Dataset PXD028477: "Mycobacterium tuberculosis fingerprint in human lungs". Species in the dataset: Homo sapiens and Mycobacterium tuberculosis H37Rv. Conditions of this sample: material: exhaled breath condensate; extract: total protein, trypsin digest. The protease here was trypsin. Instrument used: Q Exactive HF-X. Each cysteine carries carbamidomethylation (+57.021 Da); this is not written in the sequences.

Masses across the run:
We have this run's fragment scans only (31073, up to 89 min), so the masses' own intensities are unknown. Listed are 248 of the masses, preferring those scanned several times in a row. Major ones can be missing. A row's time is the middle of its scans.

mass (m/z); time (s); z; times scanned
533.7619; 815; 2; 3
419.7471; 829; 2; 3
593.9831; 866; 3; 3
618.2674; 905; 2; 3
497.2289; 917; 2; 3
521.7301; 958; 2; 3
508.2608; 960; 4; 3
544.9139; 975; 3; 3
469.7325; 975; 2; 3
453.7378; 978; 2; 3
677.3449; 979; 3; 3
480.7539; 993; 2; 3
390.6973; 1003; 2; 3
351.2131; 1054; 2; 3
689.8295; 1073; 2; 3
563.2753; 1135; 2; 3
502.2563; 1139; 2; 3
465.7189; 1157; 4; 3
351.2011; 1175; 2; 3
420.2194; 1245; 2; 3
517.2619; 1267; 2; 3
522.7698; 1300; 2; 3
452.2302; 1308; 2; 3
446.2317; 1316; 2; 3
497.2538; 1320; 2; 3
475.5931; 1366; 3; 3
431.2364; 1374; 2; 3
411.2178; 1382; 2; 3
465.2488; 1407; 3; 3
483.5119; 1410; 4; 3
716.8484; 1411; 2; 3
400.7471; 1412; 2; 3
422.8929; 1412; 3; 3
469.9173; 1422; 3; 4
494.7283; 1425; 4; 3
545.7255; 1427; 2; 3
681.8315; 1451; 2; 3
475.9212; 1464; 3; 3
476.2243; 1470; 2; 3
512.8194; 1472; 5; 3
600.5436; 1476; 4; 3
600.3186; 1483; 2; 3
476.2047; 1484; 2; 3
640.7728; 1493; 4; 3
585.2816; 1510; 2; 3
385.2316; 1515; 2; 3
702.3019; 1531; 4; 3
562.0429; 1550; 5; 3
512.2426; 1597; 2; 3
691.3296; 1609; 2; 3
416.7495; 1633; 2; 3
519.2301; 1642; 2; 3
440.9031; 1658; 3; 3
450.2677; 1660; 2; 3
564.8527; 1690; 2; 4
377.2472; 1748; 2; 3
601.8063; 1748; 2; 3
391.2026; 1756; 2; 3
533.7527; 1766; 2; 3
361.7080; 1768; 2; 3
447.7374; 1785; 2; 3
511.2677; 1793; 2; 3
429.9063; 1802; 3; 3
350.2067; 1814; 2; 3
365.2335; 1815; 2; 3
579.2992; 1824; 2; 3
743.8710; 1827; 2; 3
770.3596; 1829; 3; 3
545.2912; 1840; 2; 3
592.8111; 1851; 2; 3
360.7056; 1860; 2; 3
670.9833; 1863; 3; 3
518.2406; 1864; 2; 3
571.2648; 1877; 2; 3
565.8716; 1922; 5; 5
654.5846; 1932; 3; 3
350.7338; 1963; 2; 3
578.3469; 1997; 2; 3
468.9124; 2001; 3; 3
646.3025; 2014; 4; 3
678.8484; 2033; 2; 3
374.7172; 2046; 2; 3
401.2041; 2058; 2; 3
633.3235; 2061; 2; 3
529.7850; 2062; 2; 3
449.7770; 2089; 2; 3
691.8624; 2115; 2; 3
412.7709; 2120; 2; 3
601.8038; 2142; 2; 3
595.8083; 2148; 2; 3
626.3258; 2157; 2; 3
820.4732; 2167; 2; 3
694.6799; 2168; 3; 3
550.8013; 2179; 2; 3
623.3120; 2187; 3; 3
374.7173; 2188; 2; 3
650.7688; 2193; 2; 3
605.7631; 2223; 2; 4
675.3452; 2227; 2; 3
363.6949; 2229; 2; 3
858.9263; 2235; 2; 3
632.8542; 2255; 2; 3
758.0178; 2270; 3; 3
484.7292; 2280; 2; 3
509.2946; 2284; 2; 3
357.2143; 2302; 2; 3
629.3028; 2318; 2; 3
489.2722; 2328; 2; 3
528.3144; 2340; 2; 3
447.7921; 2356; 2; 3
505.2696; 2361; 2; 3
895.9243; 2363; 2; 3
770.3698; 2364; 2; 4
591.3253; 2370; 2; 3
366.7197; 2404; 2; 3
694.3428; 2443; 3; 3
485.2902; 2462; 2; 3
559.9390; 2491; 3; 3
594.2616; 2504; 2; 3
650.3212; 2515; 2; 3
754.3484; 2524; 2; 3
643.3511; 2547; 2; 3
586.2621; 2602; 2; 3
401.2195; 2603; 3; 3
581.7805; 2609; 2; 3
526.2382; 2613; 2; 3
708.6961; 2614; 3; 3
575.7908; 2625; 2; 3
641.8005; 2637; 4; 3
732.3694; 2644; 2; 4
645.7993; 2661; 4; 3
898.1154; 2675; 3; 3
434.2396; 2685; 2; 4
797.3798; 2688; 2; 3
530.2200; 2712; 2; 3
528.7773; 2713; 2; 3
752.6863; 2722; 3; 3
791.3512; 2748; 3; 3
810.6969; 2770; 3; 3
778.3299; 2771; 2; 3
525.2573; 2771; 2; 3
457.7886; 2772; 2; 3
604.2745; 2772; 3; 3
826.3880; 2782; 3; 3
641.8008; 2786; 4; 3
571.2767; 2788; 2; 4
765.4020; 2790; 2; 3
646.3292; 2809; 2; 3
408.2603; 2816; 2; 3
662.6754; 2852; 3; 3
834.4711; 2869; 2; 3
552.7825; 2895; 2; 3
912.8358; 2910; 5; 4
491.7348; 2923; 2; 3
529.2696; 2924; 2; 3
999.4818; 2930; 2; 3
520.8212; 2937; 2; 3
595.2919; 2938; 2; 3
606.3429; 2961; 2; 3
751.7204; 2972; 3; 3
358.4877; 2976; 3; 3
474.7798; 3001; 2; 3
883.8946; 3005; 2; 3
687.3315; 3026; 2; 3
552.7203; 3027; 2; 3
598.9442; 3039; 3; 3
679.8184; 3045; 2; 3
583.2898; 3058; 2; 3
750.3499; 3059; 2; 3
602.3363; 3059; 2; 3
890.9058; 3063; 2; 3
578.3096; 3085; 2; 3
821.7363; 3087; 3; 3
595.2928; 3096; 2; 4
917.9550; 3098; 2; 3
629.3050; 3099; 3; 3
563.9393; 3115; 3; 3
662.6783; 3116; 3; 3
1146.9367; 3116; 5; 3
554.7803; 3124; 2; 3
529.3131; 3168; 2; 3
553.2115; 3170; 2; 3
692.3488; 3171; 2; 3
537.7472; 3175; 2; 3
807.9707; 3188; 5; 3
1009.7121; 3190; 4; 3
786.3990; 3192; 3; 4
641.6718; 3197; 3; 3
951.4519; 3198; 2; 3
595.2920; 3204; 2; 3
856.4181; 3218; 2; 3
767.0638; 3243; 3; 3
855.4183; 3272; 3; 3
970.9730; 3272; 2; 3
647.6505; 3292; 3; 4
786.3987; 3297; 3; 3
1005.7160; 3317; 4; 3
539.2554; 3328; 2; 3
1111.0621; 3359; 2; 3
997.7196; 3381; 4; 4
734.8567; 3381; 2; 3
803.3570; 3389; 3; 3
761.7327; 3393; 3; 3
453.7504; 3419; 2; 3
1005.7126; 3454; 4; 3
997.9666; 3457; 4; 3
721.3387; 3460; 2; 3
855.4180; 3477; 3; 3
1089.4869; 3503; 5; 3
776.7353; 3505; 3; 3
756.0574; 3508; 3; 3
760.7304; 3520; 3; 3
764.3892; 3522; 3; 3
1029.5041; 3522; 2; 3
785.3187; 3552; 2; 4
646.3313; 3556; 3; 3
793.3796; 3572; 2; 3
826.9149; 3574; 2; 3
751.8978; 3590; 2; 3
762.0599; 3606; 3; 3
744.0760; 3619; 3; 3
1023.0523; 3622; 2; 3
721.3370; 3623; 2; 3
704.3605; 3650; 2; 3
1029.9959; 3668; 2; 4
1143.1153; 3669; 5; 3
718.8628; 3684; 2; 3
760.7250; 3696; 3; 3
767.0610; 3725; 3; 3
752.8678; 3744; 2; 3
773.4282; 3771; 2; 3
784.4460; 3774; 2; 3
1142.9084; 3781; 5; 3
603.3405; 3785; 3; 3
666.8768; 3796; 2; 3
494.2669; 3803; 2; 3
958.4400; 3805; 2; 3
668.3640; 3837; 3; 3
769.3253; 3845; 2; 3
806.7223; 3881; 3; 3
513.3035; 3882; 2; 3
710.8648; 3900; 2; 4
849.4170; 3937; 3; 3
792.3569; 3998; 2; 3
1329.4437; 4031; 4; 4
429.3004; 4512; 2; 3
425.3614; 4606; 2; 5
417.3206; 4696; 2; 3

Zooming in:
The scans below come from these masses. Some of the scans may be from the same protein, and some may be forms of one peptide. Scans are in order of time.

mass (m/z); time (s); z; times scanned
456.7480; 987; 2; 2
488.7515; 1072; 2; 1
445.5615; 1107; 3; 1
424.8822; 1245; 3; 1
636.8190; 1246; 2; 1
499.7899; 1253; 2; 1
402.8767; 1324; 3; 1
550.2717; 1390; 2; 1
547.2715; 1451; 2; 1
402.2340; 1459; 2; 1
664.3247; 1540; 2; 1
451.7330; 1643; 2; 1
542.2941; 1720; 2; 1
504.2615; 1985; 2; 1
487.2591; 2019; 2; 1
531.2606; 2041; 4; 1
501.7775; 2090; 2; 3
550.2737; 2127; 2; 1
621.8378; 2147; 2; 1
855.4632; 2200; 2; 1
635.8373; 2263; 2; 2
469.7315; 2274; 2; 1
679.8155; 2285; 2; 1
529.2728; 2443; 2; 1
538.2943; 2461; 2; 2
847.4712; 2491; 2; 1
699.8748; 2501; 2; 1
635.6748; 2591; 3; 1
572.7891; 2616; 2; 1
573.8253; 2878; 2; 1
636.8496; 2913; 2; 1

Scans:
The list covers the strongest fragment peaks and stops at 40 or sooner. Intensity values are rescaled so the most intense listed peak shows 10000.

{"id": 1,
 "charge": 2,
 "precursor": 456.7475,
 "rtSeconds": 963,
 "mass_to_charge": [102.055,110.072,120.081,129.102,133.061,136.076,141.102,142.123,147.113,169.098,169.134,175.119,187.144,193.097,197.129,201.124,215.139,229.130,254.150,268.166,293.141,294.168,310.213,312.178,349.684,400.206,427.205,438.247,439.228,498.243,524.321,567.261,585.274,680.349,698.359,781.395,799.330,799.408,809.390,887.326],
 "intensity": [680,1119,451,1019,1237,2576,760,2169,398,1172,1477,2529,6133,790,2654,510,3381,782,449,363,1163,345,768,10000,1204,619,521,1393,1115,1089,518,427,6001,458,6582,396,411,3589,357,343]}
Candidate: ITLSADHR
Assignment confidence: near certain
Fragment annotation: immonium H = 110.072 | y1 = 175.119 | a2 = 187.144 | b2-H2O = 197.129 | internal LS = 201.124 | b2 = 215.139 | y5++ = 293.141 | y2-H2O = 294.168 | b3-H2O = 310.213 | y2 = 312.178 | y6++ = 349.684 | y7++ = 400.206 | y3 = 427.205 | y4 = 498.243 | y5-H2O = 567.261 | y5 = 585.274 | y6-H2O = 680.349 | y6 = 698.359 | y7-H2O = 781.395 | y7 = 799.408

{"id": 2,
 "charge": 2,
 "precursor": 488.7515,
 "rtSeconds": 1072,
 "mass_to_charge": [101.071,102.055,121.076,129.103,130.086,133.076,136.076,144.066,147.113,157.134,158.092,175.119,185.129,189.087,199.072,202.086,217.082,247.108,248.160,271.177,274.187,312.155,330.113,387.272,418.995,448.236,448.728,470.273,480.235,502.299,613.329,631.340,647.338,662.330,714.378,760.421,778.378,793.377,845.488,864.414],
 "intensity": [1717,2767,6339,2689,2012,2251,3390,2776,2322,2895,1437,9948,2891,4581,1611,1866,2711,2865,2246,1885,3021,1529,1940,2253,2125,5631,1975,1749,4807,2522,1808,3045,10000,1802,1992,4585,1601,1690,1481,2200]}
Candidate: DTIGDQVTK
Assignment confidence: near certain
Fragment annotation: immonium Q = 101.071 | y1-H2O = 129.103 | y1-NH3 = 130.086 | y1 = 147.113 | a2 = 189.087 | b2-H2O = 199.072 | b2 = 217.082 | y2 = 248.160 | b3-H2O = 312.155 | precursor-NH3++ = 480.235 | y6 = 647.338 | y7 = 760.421

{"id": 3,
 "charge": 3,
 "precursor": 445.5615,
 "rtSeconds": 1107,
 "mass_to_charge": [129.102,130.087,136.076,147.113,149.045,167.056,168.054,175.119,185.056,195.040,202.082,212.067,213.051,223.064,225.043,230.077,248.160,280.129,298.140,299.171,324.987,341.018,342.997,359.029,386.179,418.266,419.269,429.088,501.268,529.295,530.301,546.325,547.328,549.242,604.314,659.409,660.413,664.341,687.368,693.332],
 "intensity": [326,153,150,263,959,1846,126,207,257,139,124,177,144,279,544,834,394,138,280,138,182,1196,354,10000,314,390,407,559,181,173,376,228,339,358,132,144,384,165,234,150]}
Candidate: RGGDYVSVGPAEK
Assignment confidence: very likely
Fragment annotation: y1-H2O = 129.102 | y1-NH3 = 130.087 | immonium Y = 136.076 | y1 = 147.113 | b4 = 386.179 | y5 = 501.268 | b5 = 549.242 | y7 = 687.368

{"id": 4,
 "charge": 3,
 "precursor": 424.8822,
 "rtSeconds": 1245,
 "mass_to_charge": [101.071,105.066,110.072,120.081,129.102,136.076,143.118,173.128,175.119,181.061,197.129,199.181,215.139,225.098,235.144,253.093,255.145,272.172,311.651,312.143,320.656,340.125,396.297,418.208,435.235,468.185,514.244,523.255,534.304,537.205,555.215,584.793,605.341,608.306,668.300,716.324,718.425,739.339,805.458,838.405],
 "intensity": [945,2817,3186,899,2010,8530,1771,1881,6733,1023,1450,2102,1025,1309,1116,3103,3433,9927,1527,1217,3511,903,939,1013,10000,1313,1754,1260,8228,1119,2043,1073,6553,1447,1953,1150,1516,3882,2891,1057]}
Candidate: SQDHSLAVYPR
Assignment confidence: near certain
Fragment annotation: immonium Q = 101.071 | immonium H = 110.072 | immonium Y = 136.076 | y1 = 175.119 | internal HS = 225.098 | internal DH = 253.093 | y2-NH3 = 255.145 | y2 = 272.172 | internal DHS = 340.125 | y3-NH3 = 418.208 | y3 = 435.235 | b4 = 468.185 | y4 = 534.304 | b5-H2O = 537.205 | b5 = 555.215 | y10-NH3++ = 584.793 | y5 = 605.341 | b6 = 668.300 | y6 = 718.425 | b7 = 739.339 | y7 = 805.458 | b8 = 838.405

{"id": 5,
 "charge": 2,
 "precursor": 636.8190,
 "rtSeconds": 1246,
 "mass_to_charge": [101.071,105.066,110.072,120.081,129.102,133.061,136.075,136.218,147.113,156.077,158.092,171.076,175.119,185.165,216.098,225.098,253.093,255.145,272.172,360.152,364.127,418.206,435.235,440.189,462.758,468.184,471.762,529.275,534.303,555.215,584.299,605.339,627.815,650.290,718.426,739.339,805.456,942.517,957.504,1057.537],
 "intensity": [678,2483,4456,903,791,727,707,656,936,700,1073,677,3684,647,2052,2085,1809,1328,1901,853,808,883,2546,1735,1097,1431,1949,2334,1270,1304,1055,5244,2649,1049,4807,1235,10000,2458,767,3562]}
Same neutral mass as scan 4, in a different charge state and at about the same time. Recurring here: scan 4's b7, y1, y2, y3, y4, y5, y6 and y7.
Candidate: SQDHSLAVYPR
Assignment confidence: near certain
Fragment annotation: immonium Q = 101.071 | immonium H = 110.072 | immonium Y = 136.075 | y1-NH3 = 158.092 | y1 = 175.119 | b2 = 216.098 | internal HS = 225.098 | internal DH = 253.093 | y2-NH3 = 255.145 | y2 = 272.172 | y3-NH3 = 418.206 | y3 = 435.235 | a4 = 440.189 | y8-H2O++ = 462.758 | b4 = 468.184 | y8++ = 471.762 | y9++ = 529.275 | y4 = 534.303 | b5 = 555.215 | y10-H2O++ = 584.299 | y5 = 605.339 | precursor-H2O++ = 627.815 | b6-H2O = 650.290 | y6 = 718.426 | b7 = 739.339 | y7 = 805.456 | y8 = 942.517 | y9 = 1057.537

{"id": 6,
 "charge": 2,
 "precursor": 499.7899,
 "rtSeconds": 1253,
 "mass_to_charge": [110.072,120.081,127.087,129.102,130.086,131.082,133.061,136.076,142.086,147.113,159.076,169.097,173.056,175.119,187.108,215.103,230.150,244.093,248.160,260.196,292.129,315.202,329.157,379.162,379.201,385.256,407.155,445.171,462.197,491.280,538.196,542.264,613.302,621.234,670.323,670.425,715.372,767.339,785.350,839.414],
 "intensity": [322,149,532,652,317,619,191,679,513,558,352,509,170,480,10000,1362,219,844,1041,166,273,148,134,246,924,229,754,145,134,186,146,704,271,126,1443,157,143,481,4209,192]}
Candidate: RGDLPTALR
Assignment confidence: very likely
Fragment annotation: y1 = 175.119 | b3 = 329.157 | precursor-NH3++ = 491.280 | y6 = 670.425
Further peaks fit a co-eluting peptide: DVDGAYMTK, charge 2, m/z 500.23; its peaks: y1 = 147.113 | b2 = 215.103 | y2 = 248.160 | y3 = 379.201 | y4 = 542.264 | y5 = 613.302 | y6 = 670.323 | y7 = 785.350

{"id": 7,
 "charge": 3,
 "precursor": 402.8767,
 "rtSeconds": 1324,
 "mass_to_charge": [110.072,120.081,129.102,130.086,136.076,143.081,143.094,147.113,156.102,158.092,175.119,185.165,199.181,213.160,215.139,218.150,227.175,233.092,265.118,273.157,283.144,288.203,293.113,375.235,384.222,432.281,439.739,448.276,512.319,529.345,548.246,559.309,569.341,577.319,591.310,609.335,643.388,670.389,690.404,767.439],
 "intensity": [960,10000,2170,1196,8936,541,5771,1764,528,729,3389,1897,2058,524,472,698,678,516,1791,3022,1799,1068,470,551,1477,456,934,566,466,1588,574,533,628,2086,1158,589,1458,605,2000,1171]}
Candidate: FYEPTHTLAK
Assignment confidence: near certain
Fragment annotation: immonium H = 110.072 | immonium F = 120.081 | y1-H2O = 129.102 | y1-NH3 = 130.086 | immonium Y = 136.076 | y1 = 147.113 | internal TL = 215.139 | y2 = 218.150 | internal YE-CO = 265.118 | a2 = 283.144 | internal YE = 293.113 | y7++ = 384.222 | y4 = 432.281 | y8-H2O++ = 439.739 | y5 = 569.341 | y6 = 670.389 | y7 = 767.439

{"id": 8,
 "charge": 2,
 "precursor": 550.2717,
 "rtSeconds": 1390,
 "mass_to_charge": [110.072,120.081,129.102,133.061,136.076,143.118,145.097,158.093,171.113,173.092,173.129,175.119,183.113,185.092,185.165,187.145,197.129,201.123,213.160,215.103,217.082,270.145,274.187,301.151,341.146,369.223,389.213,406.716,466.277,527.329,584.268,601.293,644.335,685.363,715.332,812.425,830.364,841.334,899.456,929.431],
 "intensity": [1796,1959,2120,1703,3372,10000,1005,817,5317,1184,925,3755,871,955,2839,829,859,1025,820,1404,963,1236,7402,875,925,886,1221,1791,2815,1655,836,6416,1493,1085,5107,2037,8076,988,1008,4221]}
Candidate: GIVDNPDDVR
Assignment confidence: near certain
Fragment annotation: a2 = 143.118 | y1-NH3 = 158.093 | b2 = 171.113 | y1 = 175.119 | internal IV-CO = 185.165 | internal IV = 213.160 | internal VD = 215.103 | y2 = 274.187 | y5++ = 301.151 | y3 = 389.213 | y5-NH3 = 584.268 | y5 = 601.293 | y6 = 715.332 | y7 = 830.364 | y8 = 929.431

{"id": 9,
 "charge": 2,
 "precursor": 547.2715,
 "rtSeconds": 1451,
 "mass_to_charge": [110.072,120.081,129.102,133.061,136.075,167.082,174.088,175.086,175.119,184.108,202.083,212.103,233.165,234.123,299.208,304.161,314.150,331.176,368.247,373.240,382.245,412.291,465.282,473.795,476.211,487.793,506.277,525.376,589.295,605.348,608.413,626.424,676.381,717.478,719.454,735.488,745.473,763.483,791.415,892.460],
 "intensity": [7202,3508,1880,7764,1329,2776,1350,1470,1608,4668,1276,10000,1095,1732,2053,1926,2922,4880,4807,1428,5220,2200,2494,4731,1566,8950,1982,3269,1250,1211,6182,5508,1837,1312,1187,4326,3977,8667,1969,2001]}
Candidate: NSTDAVLMSR
Assignment confidence: very likely
Fragment annotation: a2 = 174.088 | y1 = 175.119 | b2 = 202.083 | y4 = 506.277 | y5 = 605.348 | y6 = 676.381 | y7 = 791.415 | y8 = 892.460

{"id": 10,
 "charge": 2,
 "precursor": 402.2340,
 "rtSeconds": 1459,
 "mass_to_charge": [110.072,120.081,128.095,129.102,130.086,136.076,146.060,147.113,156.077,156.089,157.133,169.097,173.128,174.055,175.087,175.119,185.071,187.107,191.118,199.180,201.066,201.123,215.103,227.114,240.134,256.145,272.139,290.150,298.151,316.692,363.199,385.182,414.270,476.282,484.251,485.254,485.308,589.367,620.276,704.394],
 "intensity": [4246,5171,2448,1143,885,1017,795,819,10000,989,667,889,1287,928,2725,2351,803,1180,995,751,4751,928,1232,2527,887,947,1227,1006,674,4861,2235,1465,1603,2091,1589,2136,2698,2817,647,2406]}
Candidate: VDLITSR
Assignment confidence: near certain
Fragment annotation: y1 = 175.119 | a2 = 187.107 | b2 = 215.103 | y3 = 363.199 | y4 = 476.282 | y5 = 589.367 | y6 = 704.394

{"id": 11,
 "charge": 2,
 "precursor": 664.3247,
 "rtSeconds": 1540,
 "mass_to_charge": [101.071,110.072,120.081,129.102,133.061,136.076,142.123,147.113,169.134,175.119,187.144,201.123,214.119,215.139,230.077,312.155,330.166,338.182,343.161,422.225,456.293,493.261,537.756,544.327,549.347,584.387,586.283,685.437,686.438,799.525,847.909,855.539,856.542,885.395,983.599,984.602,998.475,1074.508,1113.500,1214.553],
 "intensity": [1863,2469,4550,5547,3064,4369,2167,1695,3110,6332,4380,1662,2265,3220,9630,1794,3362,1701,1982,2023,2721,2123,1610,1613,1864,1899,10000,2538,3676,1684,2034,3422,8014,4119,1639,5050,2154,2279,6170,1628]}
Candidate: LTDIDNYATSSK
Assignment confidence: near certain
Fragment annotation: y1-H2O = 129.102 | immonium Y = 136.076 | y1 = 147.113 | a2 = 187.144 | b2 = 215.139 | b3-H2O = 312.155 | b3 = 330.166 | internal IDN = 343.161 | y4 = 422.225 | y5 = 493.261 | y8 = 885.395 | y9 = 998.475 | y10 = 1113.500 | y11 = 1214.553

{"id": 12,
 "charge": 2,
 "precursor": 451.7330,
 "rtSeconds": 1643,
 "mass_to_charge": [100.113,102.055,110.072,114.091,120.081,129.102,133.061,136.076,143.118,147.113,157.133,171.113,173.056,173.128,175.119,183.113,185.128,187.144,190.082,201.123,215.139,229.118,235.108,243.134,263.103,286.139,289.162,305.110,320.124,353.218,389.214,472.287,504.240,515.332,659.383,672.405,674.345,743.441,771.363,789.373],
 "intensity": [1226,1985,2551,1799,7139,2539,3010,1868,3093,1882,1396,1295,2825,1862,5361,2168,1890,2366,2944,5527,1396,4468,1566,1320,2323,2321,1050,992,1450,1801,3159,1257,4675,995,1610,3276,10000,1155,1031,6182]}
Candidate: LDGLDVDR
Assignment confidence: near certain
Fragment annotation: internal GL-CO = 143.118 | internal GL = 171.113 | internal DG = 173.056 | y1 = 175.119 | a2 = 201.123 | b2 = 229.118 | b3 = 286.139 | y3 = 389.214 | y4 = 504.240 | y6 = 674.345 | y7-H2O = 771.363 | y7 = 789.373

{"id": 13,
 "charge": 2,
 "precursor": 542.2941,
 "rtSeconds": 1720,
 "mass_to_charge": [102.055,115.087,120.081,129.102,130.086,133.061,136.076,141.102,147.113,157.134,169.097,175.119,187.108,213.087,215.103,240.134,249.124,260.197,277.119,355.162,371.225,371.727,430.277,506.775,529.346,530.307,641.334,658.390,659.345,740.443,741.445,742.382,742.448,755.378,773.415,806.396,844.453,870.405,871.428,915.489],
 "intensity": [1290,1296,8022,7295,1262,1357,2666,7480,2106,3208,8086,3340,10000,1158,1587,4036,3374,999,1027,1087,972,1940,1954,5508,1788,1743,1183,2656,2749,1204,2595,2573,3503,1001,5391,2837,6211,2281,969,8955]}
Candidate: APAADEVAALR
Assignment confidence: near certain
Fragment annotation: immonium E = 102.055 | a2 = 141.102 | b2 = 169.097 | y1 = 175.119 | b3 = 240.134 | internal PAAD = 355.162 | y4 = 430.277 | y10++ = 506.775 | y5 = 529.346 | y6 = 658.390 | y7 = 773.415 | y8 = 844.453 | y9 = 915.489

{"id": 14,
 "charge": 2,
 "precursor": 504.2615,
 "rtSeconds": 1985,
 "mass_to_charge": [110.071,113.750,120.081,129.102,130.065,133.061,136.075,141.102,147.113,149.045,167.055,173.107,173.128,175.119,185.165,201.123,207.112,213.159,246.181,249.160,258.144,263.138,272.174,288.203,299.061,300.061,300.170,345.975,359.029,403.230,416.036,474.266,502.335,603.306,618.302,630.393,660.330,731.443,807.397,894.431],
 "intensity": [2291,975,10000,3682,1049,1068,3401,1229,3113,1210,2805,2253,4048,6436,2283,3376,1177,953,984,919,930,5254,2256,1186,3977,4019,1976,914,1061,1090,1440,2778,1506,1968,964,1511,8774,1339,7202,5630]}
Candidate: LSFGEAVER
Assignment confidence: near certain
Fragment annotation: immonium F = 120.081 | a2 = 173.128 | y1 = 175.119 | b2 = 201.123 | y3 = 403.230 | y4 = 474.266 | y5 = 603.306 | y6 = 660.330 | y7 = 807.397 | y8 = 894.431

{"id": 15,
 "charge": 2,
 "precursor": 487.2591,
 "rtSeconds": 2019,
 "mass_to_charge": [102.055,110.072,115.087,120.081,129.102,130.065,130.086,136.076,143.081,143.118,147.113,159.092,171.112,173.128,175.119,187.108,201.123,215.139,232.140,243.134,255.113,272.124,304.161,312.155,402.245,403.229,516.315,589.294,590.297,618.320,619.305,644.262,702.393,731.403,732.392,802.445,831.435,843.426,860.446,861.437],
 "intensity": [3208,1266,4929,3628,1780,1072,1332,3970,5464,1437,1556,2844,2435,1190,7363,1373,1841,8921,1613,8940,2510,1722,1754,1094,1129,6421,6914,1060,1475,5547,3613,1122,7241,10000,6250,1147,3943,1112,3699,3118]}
Candidate: AAEWIVER
Assignment confidence: near certain
Fragment annotation: immonium E = 102.055 | a2 = 115.087 | b2 = 143.081 | immonium W = 159.092 | y1 = 175.119 | b3 = 272.124 | y2 = 304.161 | y3 = 403.229 | y4 = 516.315 | y5 = 702.393 | y6 = 831.435

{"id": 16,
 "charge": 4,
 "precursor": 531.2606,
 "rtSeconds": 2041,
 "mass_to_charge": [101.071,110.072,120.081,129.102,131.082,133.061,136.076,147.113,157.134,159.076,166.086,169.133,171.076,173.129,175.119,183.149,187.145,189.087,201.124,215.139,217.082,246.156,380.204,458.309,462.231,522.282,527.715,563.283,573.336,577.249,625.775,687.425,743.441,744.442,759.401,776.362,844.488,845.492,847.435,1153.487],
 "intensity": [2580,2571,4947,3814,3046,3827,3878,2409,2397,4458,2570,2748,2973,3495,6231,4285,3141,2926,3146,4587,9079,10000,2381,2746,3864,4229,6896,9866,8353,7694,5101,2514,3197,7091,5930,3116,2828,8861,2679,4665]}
Candidate: SAEDYHVHDVPIPVTTDAR
Assignment confidence: near certain
Fragment annotation: immonium H = 110.072 | a2 = 131.082 | immonium Y = 136.076 | b2 = 159.076 | internal VT-CO = 173.129 | y1 = 175.119 | internal TD-CO = 189.087 | internal VT = 201.124 | internal TD = 217.082 | y2 = 246.156 | y7++ = 380.204 | y4 = 462.231 | b9++ = 527.715 | y5 = 563.283 | b10++ = 577.249 | b11++ = 625.775 | y7 = 759.401 | b10 = 1153.487

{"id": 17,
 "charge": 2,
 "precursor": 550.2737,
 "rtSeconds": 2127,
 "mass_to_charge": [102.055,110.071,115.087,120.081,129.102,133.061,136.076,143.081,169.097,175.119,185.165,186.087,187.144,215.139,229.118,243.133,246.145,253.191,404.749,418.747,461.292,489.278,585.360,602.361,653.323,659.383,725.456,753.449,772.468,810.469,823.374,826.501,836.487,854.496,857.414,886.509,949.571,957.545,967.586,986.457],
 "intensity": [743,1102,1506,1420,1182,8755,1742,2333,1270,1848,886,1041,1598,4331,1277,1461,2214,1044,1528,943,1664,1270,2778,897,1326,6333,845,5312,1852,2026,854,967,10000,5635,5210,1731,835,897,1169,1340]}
Candidate: LEGFYESVR
Assignment confidence: near certain
Fragment annotation: immonium E = 102.055 | immonium F = 120.081 | immonium Y = 136.076 | y1 = 175.119 | a2 = 215.139 | b2 = 243.133 | y5 = 653.323 | y7 = 857.414 | y8 = 986.457
Further peaks fit a co-eluting peptide: AAANLGINLSR, charge 2, m/z 550.32; its peaks: b2 = 143.081 | y4 = 489.278 | y5 = 602.361 | y6 = 659.383 | y7 = 772.468 | y8 = 886.509 | y9 = 957.545

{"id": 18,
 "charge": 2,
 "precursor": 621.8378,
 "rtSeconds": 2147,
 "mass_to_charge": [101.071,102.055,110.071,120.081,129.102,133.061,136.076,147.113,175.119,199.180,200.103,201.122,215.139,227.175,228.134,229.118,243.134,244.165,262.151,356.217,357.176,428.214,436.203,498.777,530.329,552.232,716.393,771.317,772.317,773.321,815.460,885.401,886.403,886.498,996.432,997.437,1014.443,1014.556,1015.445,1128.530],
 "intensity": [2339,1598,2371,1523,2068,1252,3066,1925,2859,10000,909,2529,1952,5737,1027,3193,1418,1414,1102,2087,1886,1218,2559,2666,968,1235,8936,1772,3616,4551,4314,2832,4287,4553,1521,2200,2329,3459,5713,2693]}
Candidate: VEQAVGELIER
Assignment confidence: near certain
Fragment annotation: immonium Q = 101.071 | immonium E = 102.055 | y1 = 175.119 | a2 = 201.122 | internal AVG = 228.134 | b2 = 229.118 | internal ELI = 356.217 | b3 = 357.176 | b4 = 428.214 | y9-H2O++ = 498.777 | y4 = 530.329 | y6 = 716.393 | y7 = 815.460 | y8 = 886.498 | y9 = 1014.556

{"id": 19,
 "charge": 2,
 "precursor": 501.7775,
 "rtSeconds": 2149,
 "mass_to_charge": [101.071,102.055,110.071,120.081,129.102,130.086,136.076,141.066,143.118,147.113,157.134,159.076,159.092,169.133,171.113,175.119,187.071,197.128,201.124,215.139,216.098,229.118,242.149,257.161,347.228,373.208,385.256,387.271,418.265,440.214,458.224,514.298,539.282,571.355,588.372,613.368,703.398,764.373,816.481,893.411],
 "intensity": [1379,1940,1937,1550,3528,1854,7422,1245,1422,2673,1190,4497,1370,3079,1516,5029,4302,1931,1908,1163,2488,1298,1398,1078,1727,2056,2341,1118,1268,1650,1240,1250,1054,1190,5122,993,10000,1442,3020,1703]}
Candidate: DAIDGLATVK
Assignment confidence: near certain
Fragment annotation: y1-H2O = 129.102 | y1-NH3 = 130.086 | y1 = 147.113 | a2 = 159.076 | b2 = 187.071 | internal GLA = 242.149 | y3 = 347.228 | y4 = 418.265 | y6 = 588.372 | y7 = 703.398 | y8 = 816.481

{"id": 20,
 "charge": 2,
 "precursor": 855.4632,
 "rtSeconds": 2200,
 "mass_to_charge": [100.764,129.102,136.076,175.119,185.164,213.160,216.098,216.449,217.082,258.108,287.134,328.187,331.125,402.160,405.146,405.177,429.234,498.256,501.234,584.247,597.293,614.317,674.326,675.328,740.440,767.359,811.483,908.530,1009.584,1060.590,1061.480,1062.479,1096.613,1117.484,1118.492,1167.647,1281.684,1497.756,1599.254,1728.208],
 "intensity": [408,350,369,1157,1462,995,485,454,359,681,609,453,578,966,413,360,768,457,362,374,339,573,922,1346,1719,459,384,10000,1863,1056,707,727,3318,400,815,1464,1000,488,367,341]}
Candidate: IVDTNASTPAPAANLVR
Assignment confidence: near certain
Fragment annotation: y1 = 175.119 | a2 = 185.164 | b2 = 213.160 | internal TN = 216.098 | internal DT = 217.082 | internal TNA = 287.134 | b3 = 328.187 | internal DTN = 331.125 | internal DTNA = 402.160 | b4 = 429.234 | b6-NH3 = 597.293 | b6 = 614.317 | y7 = 740.440 | y8 = 811.483 | y9 = 908.530 | y10 = 1009.584 | y11 = 1096.613 | y12 = 1167.647 | y13 = 1281.684 | y15 = 1497.756

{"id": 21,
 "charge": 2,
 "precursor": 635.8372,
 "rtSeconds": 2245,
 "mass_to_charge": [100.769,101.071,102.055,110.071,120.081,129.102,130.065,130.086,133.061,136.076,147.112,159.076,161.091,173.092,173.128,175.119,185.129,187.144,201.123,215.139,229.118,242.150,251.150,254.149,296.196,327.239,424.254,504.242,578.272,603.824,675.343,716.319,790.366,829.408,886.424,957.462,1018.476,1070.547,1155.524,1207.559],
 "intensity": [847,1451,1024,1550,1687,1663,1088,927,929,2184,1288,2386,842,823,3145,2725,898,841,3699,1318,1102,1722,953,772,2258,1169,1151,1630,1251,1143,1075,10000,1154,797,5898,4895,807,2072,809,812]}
Candidate: VTIAGIPDEAER
Assignment confidence: near certain
Fragment annotation: immonium E = 102.055 | a2 = 173.128 | y1 = 175.119 | internal IA = 185.129 | internal TI-CO = 187.144 | b2 = 201.123 | internal TI = 215.139 | internal IAG = 242.150 | b3-H2O = 296.196 | b5-H2O = 424.254 | y4 = 504.242 | y6 = 716.319 | y7 = 829.408 | y8 = 886.424 | y9 = 957.462 | y10 = 1070.547

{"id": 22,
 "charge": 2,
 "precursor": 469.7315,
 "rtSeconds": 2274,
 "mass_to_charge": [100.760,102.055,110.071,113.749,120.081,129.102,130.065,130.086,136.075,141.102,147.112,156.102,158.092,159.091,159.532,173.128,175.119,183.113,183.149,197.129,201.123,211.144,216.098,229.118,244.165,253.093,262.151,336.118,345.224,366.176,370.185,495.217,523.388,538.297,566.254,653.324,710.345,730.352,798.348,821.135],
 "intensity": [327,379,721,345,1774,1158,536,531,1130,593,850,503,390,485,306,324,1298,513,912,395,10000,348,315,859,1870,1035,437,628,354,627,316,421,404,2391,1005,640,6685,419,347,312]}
Candidate: DIGDYLSR
Assignment confidence: near certain
Fragment annotation: immonium Y = 136.075 | y1-NH3 = 158.092 | y1 = 175.119 | a2 = 201.123 | b2 = 229.118 | y2 = 262.151 | internal GDY = 336.118 | y4 = 538.297 | y5 = 653.324 | y6 = 710.345
Further peaks fit a co-eluting peptide: DHIEAIANWDPK, charge 3, m/z 470.23; its peaks: y1 = 147.112 | y2 = 244.165 | b2 = 253.093 | b3 = 366.176 | b4 = 495.217 | b5 = 566.254 | y6 = 730.352

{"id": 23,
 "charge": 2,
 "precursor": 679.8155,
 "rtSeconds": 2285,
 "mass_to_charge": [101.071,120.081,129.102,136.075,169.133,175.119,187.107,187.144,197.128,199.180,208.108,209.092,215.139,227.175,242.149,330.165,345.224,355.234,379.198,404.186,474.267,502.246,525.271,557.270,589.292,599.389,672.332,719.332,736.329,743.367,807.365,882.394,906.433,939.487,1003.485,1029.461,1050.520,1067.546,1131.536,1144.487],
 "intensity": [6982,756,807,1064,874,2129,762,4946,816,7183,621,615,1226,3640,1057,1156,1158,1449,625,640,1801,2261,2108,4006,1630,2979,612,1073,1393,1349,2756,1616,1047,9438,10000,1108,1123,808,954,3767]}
Candidate: TIDFYNSEVDR
Assignment confidence: near certain
Fragment annotation: immonium F = 120.081 | immonium Y = 136.075 | y1 = 175.119 | a2 = 187.144 | b2-H2O = 197.128 | b2 = 215.139 | b3 = 330.165 | y6 = 719.332 | b6-H2O = 736.329 | y7 = 882.394 | y8 = 1029.461 | y9 = 1144.487
Further peaks fit a co-eluting peptide: LIQPVAM[Oxidation]DEGLR, charge 2, m/z 679.36; its peaks: b2 = 227.175 | y3 = 345.224 | b3 = 355.234 | y4 = 474.267 | y5 = 589.292 | y7 = 807.365 | y8 = 906.433 | y9 = 1003.485

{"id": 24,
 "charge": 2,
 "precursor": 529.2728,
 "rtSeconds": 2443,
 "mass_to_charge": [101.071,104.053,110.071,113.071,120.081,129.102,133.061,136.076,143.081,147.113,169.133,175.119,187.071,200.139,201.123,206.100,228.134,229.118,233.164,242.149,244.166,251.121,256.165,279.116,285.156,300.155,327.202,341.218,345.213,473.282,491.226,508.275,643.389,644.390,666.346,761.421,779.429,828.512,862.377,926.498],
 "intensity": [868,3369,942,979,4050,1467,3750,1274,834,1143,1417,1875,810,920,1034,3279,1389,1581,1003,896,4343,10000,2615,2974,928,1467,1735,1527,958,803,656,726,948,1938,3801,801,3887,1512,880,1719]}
Candidate: MFLGTYTPK
Assignment confidence: near certain
Fragment annotation: immonium M = 104.053 | immonium F = 120.081 | y1-H2O = 129.102 | immonium Y = 136.076 | y1 = 147.113 | y2 = 244.166 | a2 = 251.121 | b2 = 279.116 | y3-H2O = 327.202 | y3 = 345.213 | y4 = 508.275 | y6 = 666.346 | y7-H2O = 761.421 | y7 = 779.429 | y8 = 926.498

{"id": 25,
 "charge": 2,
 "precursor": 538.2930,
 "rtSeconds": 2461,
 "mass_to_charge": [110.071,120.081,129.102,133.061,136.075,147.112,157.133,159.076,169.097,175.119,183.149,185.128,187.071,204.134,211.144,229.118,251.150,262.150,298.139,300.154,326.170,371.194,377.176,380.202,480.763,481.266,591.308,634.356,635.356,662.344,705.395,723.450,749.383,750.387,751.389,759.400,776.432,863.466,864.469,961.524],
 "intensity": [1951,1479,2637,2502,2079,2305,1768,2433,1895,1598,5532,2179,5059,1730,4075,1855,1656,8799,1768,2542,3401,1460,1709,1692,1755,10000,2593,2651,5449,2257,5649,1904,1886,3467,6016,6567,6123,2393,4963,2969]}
Candidate: DALAGGLMVTK
Assignment confidence: very likely
Fragment annotation: y1-H2O = 129.102 | y1 = 147.112 | a2 = 159.076 | b2 = 187.071 | b3 = 300.154 | b4 = 371.194 | y8-NH3++ = 380.202 | y7 = 705.395 | y8-NH3 = 759.400 | y8 = 776.432

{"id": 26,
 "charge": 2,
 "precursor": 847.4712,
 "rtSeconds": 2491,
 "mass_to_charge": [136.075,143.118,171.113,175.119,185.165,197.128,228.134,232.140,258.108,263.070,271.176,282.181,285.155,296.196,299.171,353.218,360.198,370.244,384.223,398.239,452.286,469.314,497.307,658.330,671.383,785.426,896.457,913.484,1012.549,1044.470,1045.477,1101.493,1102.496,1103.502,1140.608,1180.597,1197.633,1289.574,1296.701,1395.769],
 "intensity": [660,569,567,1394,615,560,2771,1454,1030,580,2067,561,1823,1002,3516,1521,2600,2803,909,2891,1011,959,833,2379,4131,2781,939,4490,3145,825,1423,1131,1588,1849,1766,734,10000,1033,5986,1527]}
Candidate: GLGAVVGQVQNPTIQGR
Assignment confidence: near certain
Fragment annotation: a2 = 143.118 | b2 = 171.113 | y1 = 175.119 | b3 = 228.134 | y2 = 232.140 | a4 = 271.176 | internal VGQ = 285.155 | b4 = 299.171 | y3 = 360.198 | a5 = 370.244 | internal VVGQ = 384.223 | b5 = 398.239 | a6 = 469.314 | b6 = 497.307 | y6 = 671.383 | y7 = 785.426 | y8-NH3 = 896.457 | y8 = 913.484 | y9 = 1012.549 | y10 = 1140.608 | y11-NH3 = 1180.597 | y11 = 1197.633 | y12 = 1296.701 | y13 = 1395.769
Further peaks fit a co-eluting peptide: AADM[Oxidation]WGPSSDPAWER, charge 2, m/z 846.36; its peaks: b3 = 258.108 | y5 = 658.330 | y9 = 1044.470 | y10 = 1101.493

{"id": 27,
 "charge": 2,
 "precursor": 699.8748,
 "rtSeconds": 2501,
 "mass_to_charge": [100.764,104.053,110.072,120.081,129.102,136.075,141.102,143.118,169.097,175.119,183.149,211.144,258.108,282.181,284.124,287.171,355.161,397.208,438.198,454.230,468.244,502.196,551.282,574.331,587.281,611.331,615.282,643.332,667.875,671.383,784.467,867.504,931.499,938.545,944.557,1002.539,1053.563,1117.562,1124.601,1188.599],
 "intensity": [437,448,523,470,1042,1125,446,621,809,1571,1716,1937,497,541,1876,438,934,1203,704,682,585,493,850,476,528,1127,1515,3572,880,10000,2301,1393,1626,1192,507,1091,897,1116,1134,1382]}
Candidate: LPADAM[Oxidation]LPGATGLR
Assignment confidence: near certain
Fragment annotation: immonium M = 104.053 | internal PA-CO = 141.102 | internal PA = 169.097 | y1 = 175.119 | a2 = 183.149 | b2 = 211.144 | internal ADA = 258.108 | b3 = 282.181 | internal PAD = 284.124 | internal PADA = 355.161 | b4 = 397.208 | b5 = 468.244 | internal PADAM[Oxidation] = 502.196 | b6-CH4SO = 551.282 | y6 = 574.331 | a6 = 587.281 | y13-CH4SO++ = 611.331 | b6 = 615.282 | y13++ = 643.332 | precursor-CH4SO++ = 667.875 | y7 = 671.383 | y8 = 784.467 | y9-CH4SO = 867.504 | y9 = 931.499 | y10-CH4SO = 938.545 | y10 = 1002.539 | y11-CH4SO = 1053.563 | y11 = 1117.562 | y12-CH4SO = 1124.601 | y12 = 1188.599

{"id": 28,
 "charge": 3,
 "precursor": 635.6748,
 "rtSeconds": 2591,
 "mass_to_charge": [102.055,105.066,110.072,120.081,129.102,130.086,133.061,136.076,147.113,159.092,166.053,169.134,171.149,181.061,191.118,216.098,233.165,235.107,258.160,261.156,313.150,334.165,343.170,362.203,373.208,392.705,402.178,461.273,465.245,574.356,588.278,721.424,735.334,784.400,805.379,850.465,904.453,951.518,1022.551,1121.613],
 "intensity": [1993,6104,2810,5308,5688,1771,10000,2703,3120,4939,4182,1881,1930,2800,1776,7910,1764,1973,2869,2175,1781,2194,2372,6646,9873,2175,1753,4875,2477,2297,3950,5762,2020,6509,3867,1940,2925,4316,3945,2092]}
Candidate: M[Oxidation]KPNTPVVATEFLVTNK
Assignment confidence: near certain
Fragment annotation: immonium E = 102.055 | immonium F = 120.081 | y1-H2O = 129.102 | y1-NH3 = 130.086 | y1 = 147.113 | internal NT = 216.098 | y2 = 261.156 | internal PNT = 313.150 | b6-H2O++ = 334.165 | b6++ = 343.170 | y3 = 362.203 | b7++ = 392.705 | y4 = 461.273 | y5 = 574.356 | b5 = 588.278 | y6 = 721.424 | b7 = 784.400 | y7 = 850.465 | y8 = 951.518 | y9 = 1022.551 | y10 = 1121.613
Further peaks fit a co-eluting peptide: HVEVPDQVVAVGDDAMVK, charge 3, m/z 636.66; its peaks: b4 = 465.245 | y7 = 735.334 | b7 = 805.379 | b8 = 904.453

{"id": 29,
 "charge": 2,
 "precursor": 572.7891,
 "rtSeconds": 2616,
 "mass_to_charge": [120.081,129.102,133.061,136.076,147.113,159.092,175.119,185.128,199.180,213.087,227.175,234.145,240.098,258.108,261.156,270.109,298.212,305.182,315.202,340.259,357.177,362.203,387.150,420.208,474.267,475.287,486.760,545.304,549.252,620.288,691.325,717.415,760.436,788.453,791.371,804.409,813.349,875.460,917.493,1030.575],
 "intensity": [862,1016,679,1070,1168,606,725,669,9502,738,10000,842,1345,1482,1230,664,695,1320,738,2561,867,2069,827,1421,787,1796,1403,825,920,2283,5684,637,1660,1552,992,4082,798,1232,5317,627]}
Candidate: DGPDWVITGGK
Assignment confidence: very likely
Fragment annotation: y1-H2O = 129.102 | y1 = 147.113 | immonium W = 159.092 | y3 = 261.156 | b3 = 270.109 | y4 = 362.203 | y5 = 475.287 | y9++ = 486.760 | y7 = 760.436 | y8 = 875.460

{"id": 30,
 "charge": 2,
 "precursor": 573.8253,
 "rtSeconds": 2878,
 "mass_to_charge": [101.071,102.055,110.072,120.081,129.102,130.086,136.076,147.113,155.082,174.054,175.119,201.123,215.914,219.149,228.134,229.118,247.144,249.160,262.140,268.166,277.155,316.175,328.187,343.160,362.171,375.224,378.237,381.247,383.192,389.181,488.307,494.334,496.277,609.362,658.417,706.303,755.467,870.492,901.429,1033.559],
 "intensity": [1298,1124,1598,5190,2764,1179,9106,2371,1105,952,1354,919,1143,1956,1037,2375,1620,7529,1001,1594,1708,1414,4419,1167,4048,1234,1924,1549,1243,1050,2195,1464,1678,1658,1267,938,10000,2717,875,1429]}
Candidate: IYDPGIILDK
Assignment confidence: near certain
Fragment annotation: y1-H2O = 129.102 | y1-NH3 = 130.086 | immonium Y = 136.076 | y1 = 147.113 | internal PG = 155.082 | internal LD-CO = 201.123 | internal LD = 229.118 | a2 = 249.160 | y2 = 262.140 | internal PGI = 268.166 | b2 = 277.155 | y3 = 375.224 | y7++ = 378.237 | internal PGII = 381.247 | internal DPGI = 383.192 | y4 = 488.307 | internal PGIIL = 494.334 | internal PGIILD = 609.362 | y6 = 658.417 | y7 = 755.467 | y8 = 870.492 | y9 = 1033.559

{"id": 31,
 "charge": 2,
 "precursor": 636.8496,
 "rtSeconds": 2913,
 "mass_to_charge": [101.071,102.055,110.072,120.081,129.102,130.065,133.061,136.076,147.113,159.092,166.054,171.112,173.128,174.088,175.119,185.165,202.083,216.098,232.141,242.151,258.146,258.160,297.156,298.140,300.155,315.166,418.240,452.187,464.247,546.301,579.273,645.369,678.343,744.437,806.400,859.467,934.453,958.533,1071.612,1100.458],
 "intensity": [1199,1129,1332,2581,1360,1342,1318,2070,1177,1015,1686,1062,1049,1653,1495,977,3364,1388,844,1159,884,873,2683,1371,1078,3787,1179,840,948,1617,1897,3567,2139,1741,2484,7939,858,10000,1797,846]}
Candidate: NSIVDVVQSVGR
Assignment confidence: near certain
Fragment annotation: immonium Q = 101.071 | a2 = 174.088 | y1 = 175.119 | b2 = 202.083 | internal QS = 216.098 | y2 = 232.141 | b3-H2O = 297.156 | b3-NH3 = 298.140 | b3 = 315.166 | y4 = 418.240 | y5 = 546.301 | y6 = 645.369 | y7 = 744.437 | y8 = 859.467 | y9 = 958.533 | y10 = 1071.612

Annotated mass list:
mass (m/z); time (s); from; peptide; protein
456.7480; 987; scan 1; ITLSADHR; mraZ
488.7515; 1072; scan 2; DTIGDQVTK; Helicase (A0A655IXM8)
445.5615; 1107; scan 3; RGGDYVSVGPAEK; lprF
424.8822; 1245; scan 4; SQDHSLAVYPR; mraZ
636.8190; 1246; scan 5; SQDHSLAVYPR; mraZ
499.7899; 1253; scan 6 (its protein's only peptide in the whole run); RGDLPTALR; lpqM (rests on one peptide)
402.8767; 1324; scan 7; FYEPTHTLAK; Helicase (A0A655IXM8)
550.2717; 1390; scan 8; GIVDNPDDVR; khpA
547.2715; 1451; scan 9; NSTDAVLMSR; Conserved protein (O06803)
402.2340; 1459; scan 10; VDLITSR; khpA
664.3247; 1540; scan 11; LTDIDNYATSSK; Probable transposase fusion protein (O53377)
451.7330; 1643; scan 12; LDGLDVDR; Probable transposase fusion protein (O53377)
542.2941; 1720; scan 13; APAADEVAALR; Probable conserved transmembrane protein rich in alanine and arginine and proline (O06278)
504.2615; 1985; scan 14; LSFGEAVER; Helicase (A0A655IXM8)
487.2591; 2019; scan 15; AAEWIVER; Conserved protein (O06803)
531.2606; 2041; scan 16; SAEDYHVHDVPIPVTTDAR; Helicase (A0A655IXM8)
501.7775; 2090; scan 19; DAIDGLATVK; lprF
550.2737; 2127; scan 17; LEGFYESVR; Helicase (A0A655IXM8)
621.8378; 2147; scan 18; VEQAVGELIER; nth
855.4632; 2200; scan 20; IVDTNASTPAPAANLVR; lprF
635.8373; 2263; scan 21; VTIAGIPDEAER; Helicase (A0A655IXM8)
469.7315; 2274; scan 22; DIGDYLSR; Helicase (A0A655IXM8)
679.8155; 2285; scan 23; TIDFYNSEVDR; Helicase (A0A655IXM8)
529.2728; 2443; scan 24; MFLGTYTPK; mraZ
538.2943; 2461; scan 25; DALAGGLMVTK; mraZ
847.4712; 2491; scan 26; GLGAVVGQVQNPTIQGR; lprF
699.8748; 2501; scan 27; LPADAM[Oxidation]LPGATGLR; fadE7
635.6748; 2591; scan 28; M[Oxidation]KPNTPVVATEFLVTNK; lprF
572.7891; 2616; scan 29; DGPDWVITGGK; fadE7
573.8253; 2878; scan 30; IYDPGIILDK; lprF
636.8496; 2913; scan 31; NSIVDVVQSVGR; Helicase (A0A655IXM8)

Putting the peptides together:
- Scans 1, 4, 5, 24 and 25: 4 peptides of Transcriptional regulator MraZ (mraZ, P9WJN9, Mycobacterium tuberculosis). These scans cover residues 1-9, 24-45 and 87-94 of its 143 residues.
- Scans 2, 7, 14, 16, 17, 21, 22, 23 and 31: 9 peptides of Helicase (ERS007741_01847, A0A655IXM8, Mycobacterium tuberculosis). These scans cover residues 81-90, 260-278, 396-404, 564-575, 811-819, 1148-1155, 1240-1250, 1419-1427 and 1530-1541 of its 1616 residues.
- Scans 3, 19, 20, 26, 28 and 30: 6 peptides of Putative diacylated glycolipid transporter LprF (lprF, P9WK47, Mycobacterium tuberculosis). These scans cover residues 114-130, 136-158, 161-187 and 217-233 of its 261 residues.
- Scans 8 and 10: 2 peptides of RNA-binding protein KhpA (khpA, P9WFM7, Mycobacterium tuberculosis). These scans cover residues 15-31 of its 80 residues.
- Scans 9 and 15: 2 peptides of Conserved protein (Rv1770, O06803, Mycobacterium tuberculosis). These scans cover residues 63-70 and 368-377 of its 428 residues.
- Scans 11 and 12: 2 peptides of Probable transposase fusion protein (Rv3327, O53377, Mycobacterium tuberculosis). These scans cover residues 464-483 of its 570 residues.
- Scans 27 and 29: 2 peptides of Acyl-CoA dehydrogenase FadE7 (fadE7, P95208, Mycobacterium tuberculosis). These scans cover residues 161-171 and 231-244 of its 395 residues.